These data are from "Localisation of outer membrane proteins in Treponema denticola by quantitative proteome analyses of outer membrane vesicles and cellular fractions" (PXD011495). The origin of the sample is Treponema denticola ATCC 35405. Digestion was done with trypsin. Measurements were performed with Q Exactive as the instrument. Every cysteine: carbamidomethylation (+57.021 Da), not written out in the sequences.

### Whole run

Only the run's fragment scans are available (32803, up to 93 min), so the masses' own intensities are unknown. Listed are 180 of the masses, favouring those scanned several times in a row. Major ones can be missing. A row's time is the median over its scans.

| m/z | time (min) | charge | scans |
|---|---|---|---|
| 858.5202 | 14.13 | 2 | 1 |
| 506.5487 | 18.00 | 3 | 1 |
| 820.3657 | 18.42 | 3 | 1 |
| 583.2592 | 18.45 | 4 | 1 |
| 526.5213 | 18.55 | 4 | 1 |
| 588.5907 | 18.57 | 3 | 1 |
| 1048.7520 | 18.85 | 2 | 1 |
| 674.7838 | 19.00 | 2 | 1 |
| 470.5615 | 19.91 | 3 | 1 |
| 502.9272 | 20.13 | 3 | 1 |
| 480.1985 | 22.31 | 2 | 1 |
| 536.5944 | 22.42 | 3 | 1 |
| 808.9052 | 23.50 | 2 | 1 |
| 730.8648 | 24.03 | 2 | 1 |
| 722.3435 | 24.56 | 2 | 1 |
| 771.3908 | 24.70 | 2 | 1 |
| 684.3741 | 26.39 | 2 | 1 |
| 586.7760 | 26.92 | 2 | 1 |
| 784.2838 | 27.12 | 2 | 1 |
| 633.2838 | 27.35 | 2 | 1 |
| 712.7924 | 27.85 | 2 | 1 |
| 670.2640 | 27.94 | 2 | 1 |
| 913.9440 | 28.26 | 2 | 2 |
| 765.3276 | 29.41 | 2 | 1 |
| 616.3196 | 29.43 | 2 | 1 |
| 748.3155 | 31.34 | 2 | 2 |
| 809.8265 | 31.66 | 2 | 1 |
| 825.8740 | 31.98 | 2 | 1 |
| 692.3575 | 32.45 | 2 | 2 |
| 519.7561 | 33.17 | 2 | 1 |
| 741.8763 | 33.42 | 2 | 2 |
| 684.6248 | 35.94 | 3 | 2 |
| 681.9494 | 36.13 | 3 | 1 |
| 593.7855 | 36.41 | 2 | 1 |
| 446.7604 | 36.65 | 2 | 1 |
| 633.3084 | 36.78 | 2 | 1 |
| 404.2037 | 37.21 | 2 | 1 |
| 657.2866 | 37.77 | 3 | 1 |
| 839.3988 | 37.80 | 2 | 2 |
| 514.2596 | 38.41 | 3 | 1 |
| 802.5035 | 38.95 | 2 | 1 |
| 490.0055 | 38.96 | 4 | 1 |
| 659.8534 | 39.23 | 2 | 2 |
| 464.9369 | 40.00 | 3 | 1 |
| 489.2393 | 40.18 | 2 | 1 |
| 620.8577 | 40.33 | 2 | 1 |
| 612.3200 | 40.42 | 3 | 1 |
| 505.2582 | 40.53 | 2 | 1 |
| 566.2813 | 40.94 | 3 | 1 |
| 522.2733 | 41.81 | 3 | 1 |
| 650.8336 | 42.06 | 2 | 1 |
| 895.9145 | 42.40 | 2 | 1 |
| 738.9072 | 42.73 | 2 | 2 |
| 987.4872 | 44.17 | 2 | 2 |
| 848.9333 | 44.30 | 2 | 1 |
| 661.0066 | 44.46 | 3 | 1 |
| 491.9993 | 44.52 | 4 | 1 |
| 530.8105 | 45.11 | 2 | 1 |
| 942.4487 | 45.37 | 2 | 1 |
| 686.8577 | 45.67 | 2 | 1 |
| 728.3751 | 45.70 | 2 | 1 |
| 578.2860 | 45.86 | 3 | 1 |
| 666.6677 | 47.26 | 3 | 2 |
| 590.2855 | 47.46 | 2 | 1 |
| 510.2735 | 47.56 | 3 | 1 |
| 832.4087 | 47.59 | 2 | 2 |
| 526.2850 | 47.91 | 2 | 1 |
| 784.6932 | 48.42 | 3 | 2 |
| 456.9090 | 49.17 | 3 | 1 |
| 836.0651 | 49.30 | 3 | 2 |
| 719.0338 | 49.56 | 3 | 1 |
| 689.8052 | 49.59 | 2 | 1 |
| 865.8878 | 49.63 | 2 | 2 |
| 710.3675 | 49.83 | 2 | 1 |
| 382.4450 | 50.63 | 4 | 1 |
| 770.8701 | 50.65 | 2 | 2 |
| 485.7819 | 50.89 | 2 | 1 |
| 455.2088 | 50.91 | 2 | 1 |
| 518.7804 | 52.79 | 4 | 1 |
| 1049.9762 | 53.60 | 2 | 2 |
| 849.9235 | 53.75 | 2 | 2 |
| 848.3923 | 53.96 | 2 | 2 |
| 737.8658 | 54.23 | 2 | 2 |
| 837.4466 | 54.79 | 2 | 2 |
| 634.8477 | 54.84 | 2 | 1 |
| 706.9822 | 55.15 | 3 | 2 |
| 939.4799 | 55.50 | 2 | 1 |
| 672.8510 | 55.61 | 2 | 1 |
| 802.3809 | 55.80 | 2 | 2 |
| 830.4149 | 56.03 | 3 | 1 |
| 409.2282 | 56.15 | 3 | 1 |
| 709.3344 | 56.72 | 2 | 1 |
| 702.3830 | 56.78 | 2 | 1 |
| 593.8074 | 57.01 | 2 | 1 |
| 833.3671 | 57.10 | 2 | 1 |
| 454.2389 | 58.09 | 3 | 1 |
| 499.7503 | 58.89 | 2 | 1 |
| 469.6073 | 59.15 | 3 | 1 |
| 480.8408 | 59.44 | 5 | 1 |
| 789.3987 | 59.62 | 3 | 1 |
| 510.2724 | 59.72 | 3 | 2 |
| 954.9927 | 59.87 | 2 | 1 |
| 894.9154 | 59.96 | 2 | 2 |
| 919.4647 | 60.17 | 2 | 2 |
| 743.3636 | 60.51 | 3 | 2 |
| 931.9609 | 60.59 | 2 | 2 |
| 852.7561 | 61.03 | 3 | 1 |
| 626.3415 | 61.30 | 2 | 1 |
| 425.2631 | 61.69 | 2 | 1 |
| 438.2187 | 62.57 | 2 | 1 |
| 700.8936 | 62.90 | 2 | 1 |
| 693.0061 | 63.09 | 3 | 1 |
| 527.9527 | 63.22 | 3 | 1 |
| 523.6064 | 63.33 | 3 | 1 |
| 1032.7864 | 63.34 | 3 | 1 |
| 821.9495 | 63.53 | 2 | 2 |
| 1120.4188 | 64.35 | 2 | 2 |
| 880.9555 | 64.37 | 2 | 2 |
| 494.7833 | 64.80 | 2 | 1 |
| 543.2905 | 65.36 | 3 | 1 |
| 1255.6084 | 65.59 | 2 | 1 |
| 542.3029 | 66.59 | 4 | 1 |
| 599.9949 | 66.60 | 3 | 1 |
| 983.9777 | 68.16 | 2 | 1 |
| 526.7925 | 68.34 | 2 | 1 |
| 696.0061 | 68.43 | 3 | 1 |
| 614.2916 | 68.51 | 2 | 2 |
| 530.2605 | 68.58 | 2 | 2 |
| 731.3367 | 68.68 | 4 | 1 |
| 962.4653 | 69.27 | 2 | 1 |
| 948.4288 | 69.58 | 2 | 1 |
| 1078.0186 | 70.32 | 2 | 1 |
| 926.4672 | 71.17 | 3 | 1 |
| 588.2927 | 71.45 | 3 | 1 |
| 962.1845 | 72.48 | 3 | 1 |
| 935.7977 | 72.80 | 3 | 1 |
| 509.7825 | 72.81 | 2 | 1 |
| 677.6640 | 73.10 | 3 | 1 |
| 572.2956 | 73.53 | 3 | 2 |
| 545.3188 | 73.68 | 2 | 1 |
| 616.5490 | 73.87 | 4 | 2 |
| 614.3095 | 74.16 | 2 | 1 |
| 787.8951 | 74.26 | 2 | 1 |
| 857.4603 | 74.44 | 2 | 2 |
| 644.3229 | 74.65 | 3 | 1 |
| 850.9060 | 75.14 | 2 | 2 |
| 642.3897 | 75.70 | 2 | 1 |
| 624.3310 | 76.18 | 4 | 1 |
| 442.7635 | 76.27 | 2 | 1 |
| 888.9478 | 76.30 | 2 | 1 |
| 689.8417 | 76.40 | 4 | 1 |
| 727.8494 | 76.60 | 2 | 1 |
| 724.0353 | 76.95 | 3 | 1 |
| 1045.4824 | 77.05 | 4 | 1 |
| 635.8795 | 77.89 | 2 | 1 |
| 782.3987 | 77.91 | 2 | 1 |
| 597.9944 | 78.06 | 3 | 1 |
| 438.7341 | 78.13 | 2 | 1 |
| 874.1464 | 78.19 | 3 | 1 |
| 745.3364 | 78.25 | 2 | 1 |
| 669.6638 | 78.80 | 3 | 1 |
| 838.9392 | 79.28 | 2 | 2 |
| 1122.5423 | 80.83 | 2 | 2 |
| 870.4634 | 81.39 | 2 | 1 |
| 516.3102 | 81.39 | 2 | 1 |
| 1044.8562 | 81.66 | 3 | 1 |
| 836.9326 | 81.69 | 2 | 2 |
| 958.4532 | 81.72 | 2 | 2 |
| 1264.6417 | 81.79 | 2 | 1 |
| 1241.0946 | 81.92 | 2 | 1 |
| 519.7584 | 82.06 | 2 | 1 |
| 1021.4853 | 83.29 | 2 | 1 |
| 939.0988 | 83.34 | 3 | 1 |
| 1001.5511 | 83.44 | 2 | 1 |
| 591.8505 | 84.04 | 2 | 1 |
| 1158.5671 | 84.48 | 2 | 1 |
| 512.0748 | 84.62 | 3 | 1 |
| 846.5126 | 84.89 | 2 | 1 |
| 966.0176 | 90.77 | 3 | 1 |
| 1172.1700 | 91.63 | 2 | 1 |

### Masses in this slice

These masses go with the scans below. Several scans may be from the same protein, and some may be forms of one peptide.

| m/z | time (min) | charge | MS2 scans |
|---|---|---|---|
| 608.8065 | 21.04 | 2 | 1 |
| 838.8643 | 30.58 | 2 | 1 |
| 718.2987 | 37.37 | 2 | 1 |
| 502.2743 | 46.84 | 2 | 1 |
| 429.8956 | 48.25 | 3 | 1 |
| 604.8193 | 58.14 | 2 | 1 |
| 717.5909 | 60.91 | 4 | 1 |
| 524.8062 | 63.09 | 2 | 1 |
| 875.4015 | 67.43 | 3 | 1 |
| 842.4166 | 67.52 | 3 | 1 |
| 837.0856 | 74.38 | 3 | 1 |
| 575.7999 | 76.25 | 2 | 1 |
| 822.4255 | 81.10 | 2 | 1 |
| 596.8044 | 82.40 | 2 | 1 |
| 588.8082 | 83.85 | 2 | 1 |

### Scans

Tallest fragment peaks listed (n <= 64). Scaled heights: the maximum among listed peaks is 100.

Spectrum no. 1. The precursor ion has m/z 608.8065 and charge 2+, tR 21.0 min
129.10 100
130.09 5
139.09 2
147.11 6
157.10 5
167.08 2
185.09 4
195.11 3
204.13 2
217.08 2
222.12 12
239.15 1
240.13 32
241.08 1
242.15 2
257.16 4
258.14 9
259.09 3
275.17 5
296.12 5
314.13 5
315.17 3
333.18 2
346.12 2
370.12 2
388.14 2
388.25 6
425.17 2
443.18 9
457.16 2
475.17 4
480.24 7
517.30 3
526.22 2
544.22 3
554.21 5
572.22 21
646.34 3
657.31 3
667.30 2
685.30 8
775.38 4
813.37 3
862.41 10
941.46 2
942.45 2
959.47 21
Best match: EKPSEEEIQK (near certain)
Labelled peaks: {"y1-H2O": 129.10, "b2-H2O": 240.13, "y8": 959.47, "int. PSEEE": 572.22, "y7": 862.41, "b2": 258.14, "int. PSEE": 443.18, "int. PSEEEI": 685.30, "y8²⁺": 480.24, "y1": 147.11, "y3": 388.25, "y1-NH3": 130.09, "y2": 275.17, "int. PSE": 314.13, "int. PSE-H2O": 296.12, "y2-H2O": 257.16, "int. SEEE": 475.17, "y6": 775.38, "y4": 517.30, "y5": 646.34, "int. SEE": 346.12, "y8-H2O": 941.46, "int. EEE-H2O": 370.12, "int. EEE": 388.14, "b8": 942.45}

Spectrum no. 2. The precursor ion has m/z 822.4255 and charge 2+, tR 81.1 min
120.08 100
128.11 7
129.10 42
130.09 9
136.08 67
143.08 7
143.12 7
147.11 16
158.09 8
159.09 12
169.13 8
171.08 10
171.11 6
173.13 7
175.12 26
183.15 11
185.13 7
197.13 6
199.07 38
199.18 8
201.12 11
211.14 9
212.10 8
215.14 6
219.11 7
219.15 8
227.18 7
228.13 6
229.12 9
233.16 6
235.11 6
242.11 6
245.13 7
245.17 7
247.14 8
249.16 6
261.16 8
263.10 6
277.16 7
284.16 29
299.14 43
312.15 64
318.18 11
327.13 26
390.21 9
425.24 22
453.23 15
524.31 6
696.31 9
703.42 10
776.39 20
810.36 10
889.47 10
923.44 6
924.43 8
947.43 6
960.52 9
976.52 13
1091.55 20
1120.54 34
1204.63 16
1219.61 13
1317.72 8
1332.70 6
Best match: YYLLDCITNLISR (near certain)
Labelled peaks: {"imm(Y)": 136.08, "a2": 299.14, "y1": 175.12, "b2": 327.13, "y9": 1091.55, "y10": 1204.63, "y8": 976.52, "b6-H2O": 810.36, "y6": 703.42, "y1-NH3": 158.09, "y11": 1317.72, "b7-H2O": 923.44}

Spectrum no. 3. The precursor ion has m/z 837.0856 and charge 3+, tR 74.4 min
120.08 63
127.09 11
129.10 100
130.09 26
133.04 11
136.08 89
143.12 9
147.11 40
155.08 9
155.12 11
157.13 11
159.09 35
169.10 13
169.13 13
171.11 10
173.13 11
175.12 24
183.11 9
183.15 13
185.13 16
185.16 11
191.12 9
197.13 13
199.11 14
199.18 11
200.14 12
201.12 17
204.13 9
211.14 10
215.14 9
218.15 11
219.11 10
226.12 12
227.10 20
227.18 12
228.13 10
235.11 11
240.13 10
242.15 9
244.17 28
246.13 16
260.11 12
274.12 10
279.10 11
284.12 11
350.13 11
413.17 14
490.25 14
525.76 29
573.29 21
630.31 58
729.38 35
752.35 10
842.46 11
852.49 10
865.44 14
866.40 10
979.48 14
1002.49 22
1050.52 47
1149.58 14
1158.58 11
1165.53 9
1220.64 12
Best match: LAVEHSDINAVAMGVCIVGPEEAK (near certain)
Labelled peaks: {"y1-H2O": 129.10, "y6": 630.31, "b10": 1050.52, "y1": 147.11, "y7": 729.38, "b10²⁺": 525.76, "y1-NH3": 130.09, "y9": 1002.49, "y5": 573.29, "y2-NH3": 201.12, "b2": 185.13, "b11": 1149.58, "int. GPEE": 413.17, "b9": 979.48, "b8": 865.44, "b9²⁺": 490.25, "int. AMG": 260.11, "y2-H2O": 200.14, "y11": 1158.58, "y8": 842.46, "y2": 218.15, "int. GPE": 284.12, "imm(C(cam))": 133.04, "a2": 157.13, "b7": 752.35, "int. AVA": 242.15}

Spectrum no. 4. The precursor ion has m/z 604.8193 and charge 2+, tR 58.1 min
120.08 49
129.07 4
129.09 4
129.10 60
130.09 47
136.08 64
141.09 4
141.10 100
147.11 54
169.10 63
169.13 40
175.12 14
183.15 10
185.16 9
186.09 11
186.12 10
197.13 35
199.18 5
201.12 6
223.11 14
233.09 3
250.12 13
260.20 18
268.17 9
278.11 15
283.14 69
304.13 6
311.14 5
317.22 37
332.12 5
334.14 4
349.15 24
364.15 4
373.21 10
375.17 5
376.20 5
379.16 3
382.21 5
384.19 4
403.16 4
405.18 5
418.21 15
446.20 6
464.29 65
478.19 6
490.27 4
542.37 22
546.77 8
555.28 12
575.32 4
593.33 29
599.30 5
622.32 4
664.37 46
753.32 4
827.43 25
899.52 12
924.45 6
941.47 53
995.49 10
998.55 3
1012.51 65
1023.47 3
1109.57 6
Best match: VPANYAEFGLK (near certain)
Labelled peaks: {"int. PA-CO": 141.10, "int. PAN": 283.14, "y4": 464.29, "y9": 1012.51, "imm(Y)": 136.08, "int. PA": 169.10, "y1-H2O": 129.10, "y1": 147.11, "y8": 941.47, "imm(F)": 120.08, "y1-NH3": 130.09, "y6": 664.37, "a2": 169.13, "y3": 317.22, "b2": 197.13, "y5": 593.33, "y7": 827.43, "int. ANY": 349.15, "y2": 260.20, "int. NY": 278.11, "int. NY-CO": 250.12, "y10²⁺": 555.28, "int. AN": 186.09, "y9-NH3": 995.49, "b3": 268.17, "y10-NH3²⁺": 546.77, "y8-NH3": 924.45, "int. PANY": 446.20, "int. NYAE": 478.19, "b4": 382.21, "int. AEFG": 405.18, "int. YAE": 364.15, "y5-H2O": 575.32, "int. EFG": 334.14}

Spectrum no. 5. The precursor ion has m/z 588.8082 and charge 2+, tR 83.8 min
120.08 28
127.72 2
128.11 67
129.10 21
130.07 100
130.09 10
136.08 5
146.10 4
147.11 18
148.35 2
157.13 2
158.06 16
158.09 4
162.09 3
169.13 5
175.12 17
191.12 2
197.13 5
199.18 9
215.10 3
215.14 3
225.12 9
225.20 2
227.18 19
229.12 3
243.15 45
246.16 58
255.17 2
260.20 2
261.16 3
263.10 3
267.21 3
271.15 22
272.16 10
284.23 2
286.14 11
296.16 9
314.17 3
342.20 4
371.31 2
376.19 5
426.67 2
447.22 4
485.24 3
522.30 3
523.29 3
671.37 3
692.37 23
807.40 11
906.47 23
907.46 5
Best match: [Delta:H(2)C(2)]-MIVDAFLDAR (very likely)
Labelled peaks: {"a1": 130.07, "y2": 246.16, "a2": 243.15, "imm(F)": 120.08, "y6": 692.37, "y8": 906.47, "b2": 271.15, "y1": 175.12, "b1": 158.06, "int. VDA": 286.14, "y7": 807.40, "int. FLD": 376.19, "y1-NH3": 158.09, "int. DAFL": 447.22, "int. VD": 215.10, "b4": 485.24, "int. LD": 229.12, "int. FL": 261.16}

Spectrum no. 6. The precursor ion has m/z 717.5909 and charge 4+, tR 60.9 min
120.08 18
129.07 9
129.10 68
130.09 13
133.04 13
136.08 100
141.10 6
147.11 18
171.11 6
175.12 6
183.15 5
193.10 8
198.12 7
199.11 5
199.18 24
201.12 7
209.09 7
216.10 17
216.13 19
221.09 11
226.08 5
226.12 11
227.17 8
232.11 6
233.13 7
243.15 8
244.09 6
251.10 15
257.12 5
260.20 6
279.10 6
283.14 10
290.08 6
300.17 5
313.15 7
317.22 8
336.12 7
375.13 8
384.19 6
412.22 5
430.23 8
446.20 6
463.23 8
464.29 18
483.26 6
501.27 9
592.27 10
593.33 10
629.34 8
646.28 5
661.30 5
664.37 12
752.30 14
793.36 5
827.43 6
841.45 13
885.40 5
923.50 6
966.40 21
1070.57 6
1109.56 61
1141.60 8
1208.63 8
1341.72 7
Best match: NKGYECVDYGAADSKVPANYAEFGLK via the M+1 peak (near certain)
Labelled peaks: {"imm(Y)": 136.08, "y1-H2O": 129.10, "y10": 1109.56, "b8": 966.40, "int. SK": 216.13, "imm(F)": 120.08, "y1": 147.11, "y4": 464.29, "int. DY-CO": 251.10, "b6": 752.30, "imm(C(cam))": 133.04, "y1-NH3": 130.09, "y6": 664.37, "int. GY": 221.09, "b2-NH3": 226.12, "b5": 592.27, "y5": 593.33, "b3-NH3": 283.14, "int. GA": 129.07, "y11": 1208.63, "int. GY-CO": 193.10, "int. DSKV": 430.23, "b4": 463.23, "int. CVD": 375.13, "y3": 317.22, "b2": 243.15, "int. SK-H2O": 198.12, "int. DYG": 336.12, "b4-NH3": 446.20, "int. DY": 279.10, "y2": 260.20, "int. EC": 290.08, "y7": 827.43, "int. GL": 171.11, "int. PANYAE": 646.28, "b3": 300.17}

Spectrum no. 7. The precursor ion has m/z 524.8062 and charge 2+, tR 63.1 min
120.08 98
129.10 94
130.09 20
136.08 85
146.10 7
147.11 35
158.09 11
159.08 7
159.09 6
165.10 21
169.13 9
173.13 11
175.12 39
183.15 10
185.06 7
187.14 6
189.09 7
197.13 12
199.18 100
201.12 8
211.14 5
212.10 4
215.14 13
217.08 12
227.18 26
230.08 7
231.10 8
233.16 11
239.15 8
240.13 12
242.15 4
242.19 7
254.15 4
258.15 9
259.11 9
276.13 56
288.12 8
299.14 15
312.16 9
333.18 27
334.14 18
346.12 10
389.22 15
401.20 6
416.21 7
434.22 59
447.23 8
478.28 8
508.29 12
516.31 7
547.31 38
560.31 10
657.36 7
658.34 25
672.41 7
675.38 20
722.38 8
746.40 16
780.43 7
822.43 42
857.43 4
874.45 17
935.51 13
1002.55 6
Best match: ILFQITGEK (near certain)
Labelled peaks: {"a2": 199.18, "imm(F)": 120.08, "y1-H2O": 129.10, "y4": 434.22, "int. FQ": 276.13, "y7": 822.43, "y5": 547.31, "y1": 147.11, "y3": 333.18, "b2": 227.18, "y6-NH3": 658.34, "y1-NH3": 130.09, "int. LFQ": 389.22, "int. IT": 215.14, "y8": 935.51, "int. IT-H2O": 197.13, "y2-H2O": 258.15, "int. TGE": 288.12, "int. TG": 159.08, "y4-H2O": 416.21, "y6-H2O": 657.36, "int. ITGE": 401.20, "int. IT-CO": 187.14, "int. QI": 242.15}

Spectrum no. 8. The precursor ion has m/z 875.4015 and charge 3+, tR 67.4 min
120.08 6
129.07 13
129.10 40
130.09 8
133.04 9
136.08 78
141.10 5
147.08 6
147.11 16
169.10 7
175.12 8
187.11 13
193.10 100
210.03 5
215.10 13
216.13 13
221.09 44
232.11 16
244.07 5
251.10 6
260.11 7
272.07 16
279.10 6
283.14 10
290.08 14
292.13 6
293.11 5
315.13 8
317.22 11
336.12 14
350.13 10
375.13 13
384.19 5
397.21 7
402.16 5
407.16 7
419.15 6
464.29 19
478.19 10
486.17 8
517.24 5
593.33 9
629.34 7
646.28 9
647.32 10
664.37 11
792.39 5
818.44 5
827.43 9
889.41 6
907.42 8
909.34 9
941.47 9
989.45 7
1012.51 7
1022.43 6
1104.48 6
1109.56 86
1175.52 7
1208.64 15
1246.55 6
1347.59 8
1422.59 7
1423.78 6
Relative to scan 4, the neutral mass is about 1415.56 Da heavier. Shared peaks include scan 4's y1, y3, y4, y5, y6, y7, y8 and y9.
Best match: GYECVDYGAADSKVPANYAEFGLK (near certain)
Labelled peaks: {"a2": 193.10, "y10": 1109.56, "imm(Y)": 136.08, "b2": 221.09, "y1-H2O": 129.10, "y4": 464.29, "int. CV-CO": 232.11, "int. EC-H2O": 272.07, "y1": 147.11, "y11": 1208.64, "int. EC": 290.08, "int. DYG": 336.12, "int. CVD": 375.13, "int. GA": 129.07, "int. VD-CO": 187.11, "int. SK": 216.13, "int. VD": 215.10, "y6": 664.37, "y3": 317.22, "int. PAN": 283.14, "b3": 350.13, "int. NYAE": 478.19, "imm(C(cam))": 133.04, "y8": 941.47, "y5": 593.33, "y7": 827.43, "y1-NH3": 130.09, "int. GAAD": 315.13, "int. PA": 169.10, "int. CV": 260.11, "int. DYGA": 407.16, "y9": 1012.51, "imm(F)": 120.08, "int. DY-CO": 251.10, "int. YGA": 292.13, "y13": 1423.78, "int. DY": 279.10, "int. PA-CO": 141.10, "int. YE": 293.11, "int. PANYA": 517.24}

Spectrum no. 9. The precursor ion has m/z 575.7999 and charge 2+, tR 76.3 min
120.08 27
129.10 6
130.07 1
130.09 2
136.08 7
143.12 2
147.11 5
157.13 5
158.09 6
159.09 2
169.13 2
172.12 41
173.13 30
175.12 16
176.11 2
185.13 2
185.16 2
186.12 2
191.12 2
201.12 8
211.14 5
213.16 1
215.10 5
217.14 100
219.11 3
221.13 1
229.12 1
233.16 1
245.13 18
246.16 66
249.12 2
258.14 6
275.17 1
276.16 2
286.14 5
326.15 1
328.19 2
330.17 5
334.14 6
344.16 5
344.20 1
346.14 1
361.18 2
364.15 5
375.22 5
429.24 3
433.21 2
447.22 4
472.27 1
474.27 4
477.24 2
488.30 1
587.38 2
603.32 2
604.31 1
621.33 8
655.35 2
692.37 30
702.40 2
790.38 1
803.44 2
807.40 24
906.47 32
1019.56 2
Against scan 5, this peptide measures about 26.02 Da lighter. Shared peaks include scan 5's y1, y2, y6, y7 and y8. Moved by the same mass: that scan's b2 to 245.13.
Best match: MIVDAFLDAR (near certain)
Labelled peaks: {"a2": 217.14, "y2": 246.16, "y8": 906.47, "y6": 692.37, "imm(F)": 120.08, "y7": 807.40, "b2": 245.13, "y1": 175.12, "int. LD-CO": 201.12, "y5": 621.33, "y1-NH3": 158.09, "int. DAF": 334.14, "int. VDA": 286.14, "y3-NH3": 344.16, "int. VD": 215.10, "y4": 474.27, "int. DAFL": 447.22, "int. AF": 219.11, "int. IVD": 328.19, "y3": 361.18, "int. IV-CO": 185.16, "y9": 1019.56, "y5-H2O": 603.32, "int. AF-CO": 191.12, "int. VDAF": 433.21, "y7-NH3": 790.38, "int. LD": 229.12, "y5-NH3": 604.31, "b3": 344.20, "int. IV": 213.16}

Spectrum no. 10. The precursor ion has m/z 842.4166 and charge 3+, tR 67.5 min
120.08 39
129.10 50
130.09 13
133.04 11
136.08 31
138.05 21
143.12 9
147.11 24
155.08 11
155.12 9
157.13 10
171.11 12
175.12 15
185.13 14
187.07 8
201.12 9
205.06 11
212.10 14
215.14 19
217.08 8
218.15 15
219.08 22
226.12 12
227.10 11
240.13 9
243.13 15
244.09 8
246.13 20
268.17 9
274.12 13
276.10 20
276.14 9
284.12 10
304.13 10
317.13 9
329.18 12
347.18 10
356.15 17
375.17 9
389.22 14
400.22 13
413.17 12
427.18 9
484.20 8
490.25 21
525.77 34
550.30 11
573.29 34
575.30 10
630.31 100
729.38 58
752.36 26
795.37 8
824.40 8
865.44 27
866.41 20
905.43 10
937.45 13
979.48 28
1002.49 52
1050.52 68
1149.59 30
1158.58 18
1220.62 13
Against scan 3, the neutral mass is about 15.99 Da heavier. The peaks in common include scan 3's b11, y1, y2, y5, y6, y7, y9 and y11.
Best match: LAVEHSDINAVAM[Oxidation]GVCIVGPEEAK (near certain)
Labelled peaks: {"y6": 630.31, "b10": 1050.52, "y7": 729.38, "y9": 1002.49, "y1-H2O": 129.10, "b10²⁺": 525.77, "y5": 573.29, "b11": 1149.59, "b9": 979.48, "b8": 865.44, "b7": 752.36, "y1": 147.11, "int. AM[Oxidation]": 219.08, "b9²⁺": 490.25, "int. AM[Oxidation]G": 276.10, "int. CI-CO": 246.13, "y11": 1158.58, "int. PEE": 356.15, "y2": 218.15, "b2": 185.13, "y1-NH3": 130.09, "int. CI": 274.12, "b12": 1220.62, "int. AV": 171.11, "int. GPEE": 413.17, "y3-H2O": 329.18, "int. PE": 227.10, "imm(C(cam))": 133.04, "b5": 550.30, "int. M[Oxidation]G": 205.06, "int. GP": 155.08, "int. GPE": 284.12, "b11²⁺": 575.30, "int. M[Oxidation]GV": 304.13, "a2": 157.13, "int. GVC": 317.13, "int. VAM[Oxidation]G": 375.17, "int. AV-CO": 143.12, "y2-NH3": 201.12, "int. PEEA": 427.18}

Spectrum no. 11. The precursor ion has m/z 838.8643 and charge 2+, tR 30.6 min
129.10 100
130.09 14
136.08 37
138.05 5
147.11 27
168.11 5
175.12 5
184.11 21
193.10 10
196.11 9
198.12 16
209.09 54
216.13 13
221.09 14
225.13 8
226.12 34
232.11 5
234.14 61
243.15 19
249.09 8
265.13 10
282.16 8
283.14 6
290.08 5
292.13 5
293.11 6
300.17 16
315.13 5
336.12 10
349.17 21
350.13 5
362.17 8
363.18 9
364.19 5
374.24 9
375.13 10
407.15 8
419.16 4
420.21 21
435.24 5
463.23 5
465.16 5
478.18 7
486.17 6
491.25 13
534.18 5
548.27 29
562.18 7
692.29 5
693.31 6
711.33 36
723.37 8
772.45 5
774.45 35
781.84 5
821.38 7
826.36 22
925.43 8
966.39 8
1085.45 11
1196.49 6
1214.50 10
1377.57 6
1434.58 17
Best match: NKGYECVDYGAADSK (near certain)
Labelled peaks: {"y1-H2O": 129.10, "y2": 234.14, "imm(Y)": 136.08, "y7": 711.33, "b2-NH3": 226.12, "y6": 548.27, "y1": 147.11, "y8": 826.36, "y4": 420.21, "y3": 349.17, "b2": 243.15, "y13": 1434.58, "b3": 300.17, "int. GY": 221.09, "y1-NH3": 130.09, "y5": 491.25, "y2-H2O": 216.13, "y10": 1085.45, "int. CVD": 375.13, "int. DYG": 336.12, "y11": 1214.50, "int. GY-CO": 193.10, "b8": 966.39, "b2-H2O": 225.13, "y9": 925.43, "int. DYGA": 407.15, "b3-H2O": 282.16, "y7-H2O": 693.31, "int. YE": 293.11, "b3-NH3": 283.14, "y12": 1377.57, "y11-H2O": 1196.49, "b4": 463.23, "int. YGA": 292.13, "int. GYE": 350.13, "int. EC": 290.08, "a4": 435.24, "int. GAAD": 315.13, "y14²⁺": 781.84}

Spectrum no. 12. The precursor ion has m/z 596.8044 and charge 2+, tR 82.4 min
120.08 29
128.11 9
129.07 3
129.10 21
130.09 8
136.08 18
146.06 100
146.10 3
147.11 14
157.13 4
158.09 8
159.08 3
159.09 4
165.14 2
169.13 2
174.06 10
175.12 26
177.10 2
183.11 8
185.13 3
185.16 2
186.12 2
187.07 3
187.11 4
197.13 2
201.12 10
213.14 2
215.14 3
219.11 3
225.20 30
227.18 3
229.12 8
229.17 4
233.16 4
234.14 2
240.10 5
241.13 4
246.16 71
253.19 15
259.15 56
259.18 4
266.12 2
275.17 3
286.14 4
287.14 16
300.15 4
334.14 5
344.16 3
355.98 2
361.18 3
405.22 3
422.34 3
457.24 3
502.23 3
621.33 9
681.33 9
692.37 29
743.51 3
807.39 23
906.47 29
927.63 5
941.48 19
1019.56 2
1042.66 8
Relative to scan 5, this peptide measures about 15.99 Da heavier. The peaks in common include that scan's y1, y2, y6, y7 and y8. Shifted by that mass: that scan's b1 to 174.06, b2 to 287.14.
Best match: [Delta:H(2)C(2)]-M[Oxidation]IVDAFLDAR (very likely)
Labelled peaks: {"a1": 146.06, "y2": 246.16, "a2": 259.15, "y8": 906.47, "imm(F)": 120.08, "y6": 692.37, "y1": 175.12, "y7": 807.39, "b2": 287.14, "int. LD-CO": 201.12, "b1": 174.06, "y5": 621.33, "int. LD": 229.12, "y1-NH3": 158.09, "int. DAF": 334.14, "int. LDA": 300.15, "int. VDA": 286.14, "y3": 361.18, "y4-NH3": 457.24, "int. DA": 187.07, "y3-NH3": 344.16, "int. DA-CO": 159.08, "int. AF": 219.11, "y9": 1019.56}

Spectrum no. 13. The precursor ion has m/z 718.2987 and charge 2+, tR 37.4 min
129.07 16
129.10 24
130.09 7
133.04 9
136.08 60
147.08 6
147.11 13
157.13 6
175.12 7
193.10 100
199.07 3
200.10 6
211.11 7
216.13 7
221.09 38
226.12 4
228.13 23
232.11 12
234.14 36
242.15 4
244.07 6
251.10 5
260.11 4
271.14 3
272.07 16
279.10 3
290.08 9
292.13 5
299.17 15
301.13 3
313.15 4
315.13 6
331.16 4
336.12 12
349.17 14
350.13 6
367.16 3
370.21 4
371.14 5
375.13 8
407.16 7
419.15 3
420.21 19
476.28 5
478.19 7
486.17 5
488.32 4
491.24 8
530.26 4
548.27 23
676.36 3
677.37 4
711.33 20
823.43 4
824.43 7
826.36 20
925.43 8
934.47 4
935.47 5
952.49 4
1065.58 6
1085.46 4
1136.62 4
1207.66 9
Best match: GYECVDYGAADSK via the M+1 peak (near certain)
Labelled peaks: {"a2": 193.10, "imm(Y)": 136.08, "b2": 221.09, "y2": 234.14, "y1-H2O": 129.10, "y6": 548.27, "y8": 826.36, "y7": 711.33, "y4": 420.21, "int. EC-H2O": 272.07, "int. GA": 129.07, "y3": 349.17, "y1": 147.11, "int. CV-CO": 232.11, "int. DYG": 336.12, "int. EC": 290.08, "imm(C(cam))": 133.04, "y5": 491.24, "y9": 925.43, "int. CVD": 375.13, "int. DYGA": 407.16, "y1-NH3": 130.09, "y2-H2O": 216.13, "int. GAAD": 315.13, "b3": 350.13, "int. GAA": 200.10, "int. YGA": 292.13, "int. DY-CO": 251.10, "y10": 1085.46, "y3-H2O": 331.16, "int. CV": 260.11, "y6-H2O": 530.26, "int. DY": 279.10}

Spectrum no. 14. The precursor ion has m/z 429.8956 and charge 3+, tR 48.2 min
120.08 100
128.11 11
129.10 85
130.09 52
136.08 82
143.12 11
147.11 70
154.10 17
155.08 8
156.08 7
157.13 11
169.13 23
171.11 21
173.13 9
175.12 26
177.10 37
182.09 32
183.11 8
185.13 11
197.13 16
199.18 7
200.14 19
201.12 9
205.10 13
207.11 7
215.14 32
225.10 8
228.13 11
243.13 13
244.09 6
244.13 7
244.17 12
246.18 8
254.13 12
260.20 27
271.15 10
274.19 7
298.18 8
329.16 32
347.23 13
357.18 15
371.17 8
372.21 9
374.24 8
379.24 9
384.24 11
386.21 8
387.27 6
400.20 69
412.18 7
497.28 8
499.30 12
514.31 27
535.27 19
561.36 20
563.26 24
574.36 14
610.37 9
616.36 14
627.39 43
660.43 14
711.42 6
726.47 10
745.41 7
Best match: IGFGSDHSGVALK (near certain)
Labelled peaks: {"imm(F)": 120.08, "y1-H2O": 129.10, "y1": 147.11, "y1-NH3": 130.09, "y2": 260.20, "b2": 171.11, "y6": 574.36, "y5²⁺": 244.17, "int. GVA": 228.13, "a2": 143.12, "int. SGV": 244.13, "y7": 711.42}

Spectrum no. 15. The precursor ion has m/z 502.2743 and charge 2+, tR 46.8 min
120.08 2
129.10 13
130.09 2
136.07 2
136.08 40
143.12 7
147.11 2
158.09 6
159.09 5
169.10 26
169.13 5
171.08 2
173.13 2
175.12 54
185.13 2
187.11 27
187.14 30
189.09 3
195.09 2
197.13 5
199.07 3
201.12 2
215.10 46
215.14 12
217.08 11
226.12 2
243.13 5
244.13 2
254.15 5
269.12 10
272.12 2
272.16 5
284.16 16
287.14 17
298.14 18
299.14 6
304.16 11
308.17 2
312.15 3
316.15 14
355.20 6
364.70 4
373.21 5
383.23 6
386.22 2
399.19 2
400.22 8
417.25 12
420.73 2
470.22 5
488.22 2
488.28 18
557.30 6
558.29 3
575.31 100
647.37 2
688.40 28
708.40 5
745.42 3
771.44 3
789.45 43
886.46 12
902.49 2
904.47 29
Best match: VDTLSAIER (near certain)
Labelled peaks: {"y5": 575.31, "y1": 175.12, "b2": 215.10, "y7": 789.45, "y8": 904.47, "y6": 688.40, "a2": 187.11, "y4": 488.28, "b3-H2O": 298.14, "y2-NH3": 287.14, "b3": 316.15, "y3": 417.25, "y8-H2O": 886.46, "int. DT": 217.08, "y2": 304.16, "y3-NH3": 400.22, "y1-NH3": 158.09, "y5-H2O": 557.30, "int. TLSA": 373.21, "int. LSA": 272.16, "int. IE": 243.13, "int. LSA-H2O": 254.15, "int. DT-H2O": 199.07, "y5-NH3": 558.29, "int. DT-CO": 189.09, "y7-H2O": 771.44, "int. AI": 185.13, "int. LS": 201.12, "int. LS-CO": 173.13, "y7-H2O²⁺": 386.22}

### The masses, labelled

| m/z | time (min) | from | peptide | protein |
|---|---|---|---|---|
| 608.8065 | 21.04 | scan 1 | EKPSEEEIQK | cobU |
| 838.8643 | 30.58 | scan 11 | NKGYECVDYGAADSK | rpiB |
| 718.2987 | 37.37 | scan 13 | GYECVDYGAADSK via the M+1 peak | rpiB |
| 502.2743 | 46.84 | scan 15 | VDTLSAIER | rpiB |
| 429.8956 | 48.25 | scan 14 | IGFGSDHSGVALK | rpiB |
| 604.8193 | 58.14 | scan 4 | VPANYAEFGLK | rpiB |
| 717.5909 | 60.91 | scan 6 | NKGYECVDYGAADSKVPANYAEFGLK via the M+1 peak | rpiB |
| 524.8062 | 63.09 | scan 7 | ILFQITGEK | cobU |
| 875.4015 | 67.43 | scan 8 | GYECVDYGAADSKVPANYAEFGLK | rpiB |
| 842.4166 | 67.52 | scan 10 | LAVEHSDINAVAM[Oxidation]GVCIVGPEEAK | rpiB |
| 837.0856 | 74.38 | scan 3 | LAVEHSDINAVAMGVCIVGPEEAK | rpiB |
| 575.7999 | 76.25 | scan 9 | MIVDAFLDAR | rpiB |
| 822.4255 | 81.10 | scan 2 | YYLLDCITNLISR | cobU |
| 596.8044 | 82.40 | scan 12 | [Delta:H(2)C(2)]-M[Oxidation]IVDAFLDAR | rpiB |
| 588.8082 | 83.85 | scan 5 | [Delta:H(2)C(2)]-MIVDAFLDAR | rpiB |

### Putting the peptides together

- Scans 1, 2 and 7: 3 peptides of Adenosylcobinamide kinase (cobU, Q73K40). These scans cover residues 73-104 of its 183 residues.
- Scans 3, 4, 5, 6, 8, 9, 10, 11, 12, 13, 14 and 15: 9 peptides of Ribose 5-phosphate isomerase B (rpiB, Q73QU1). These scans cover residues 3-15, 24-49, 95-128 and 138-146 of its 150 residues.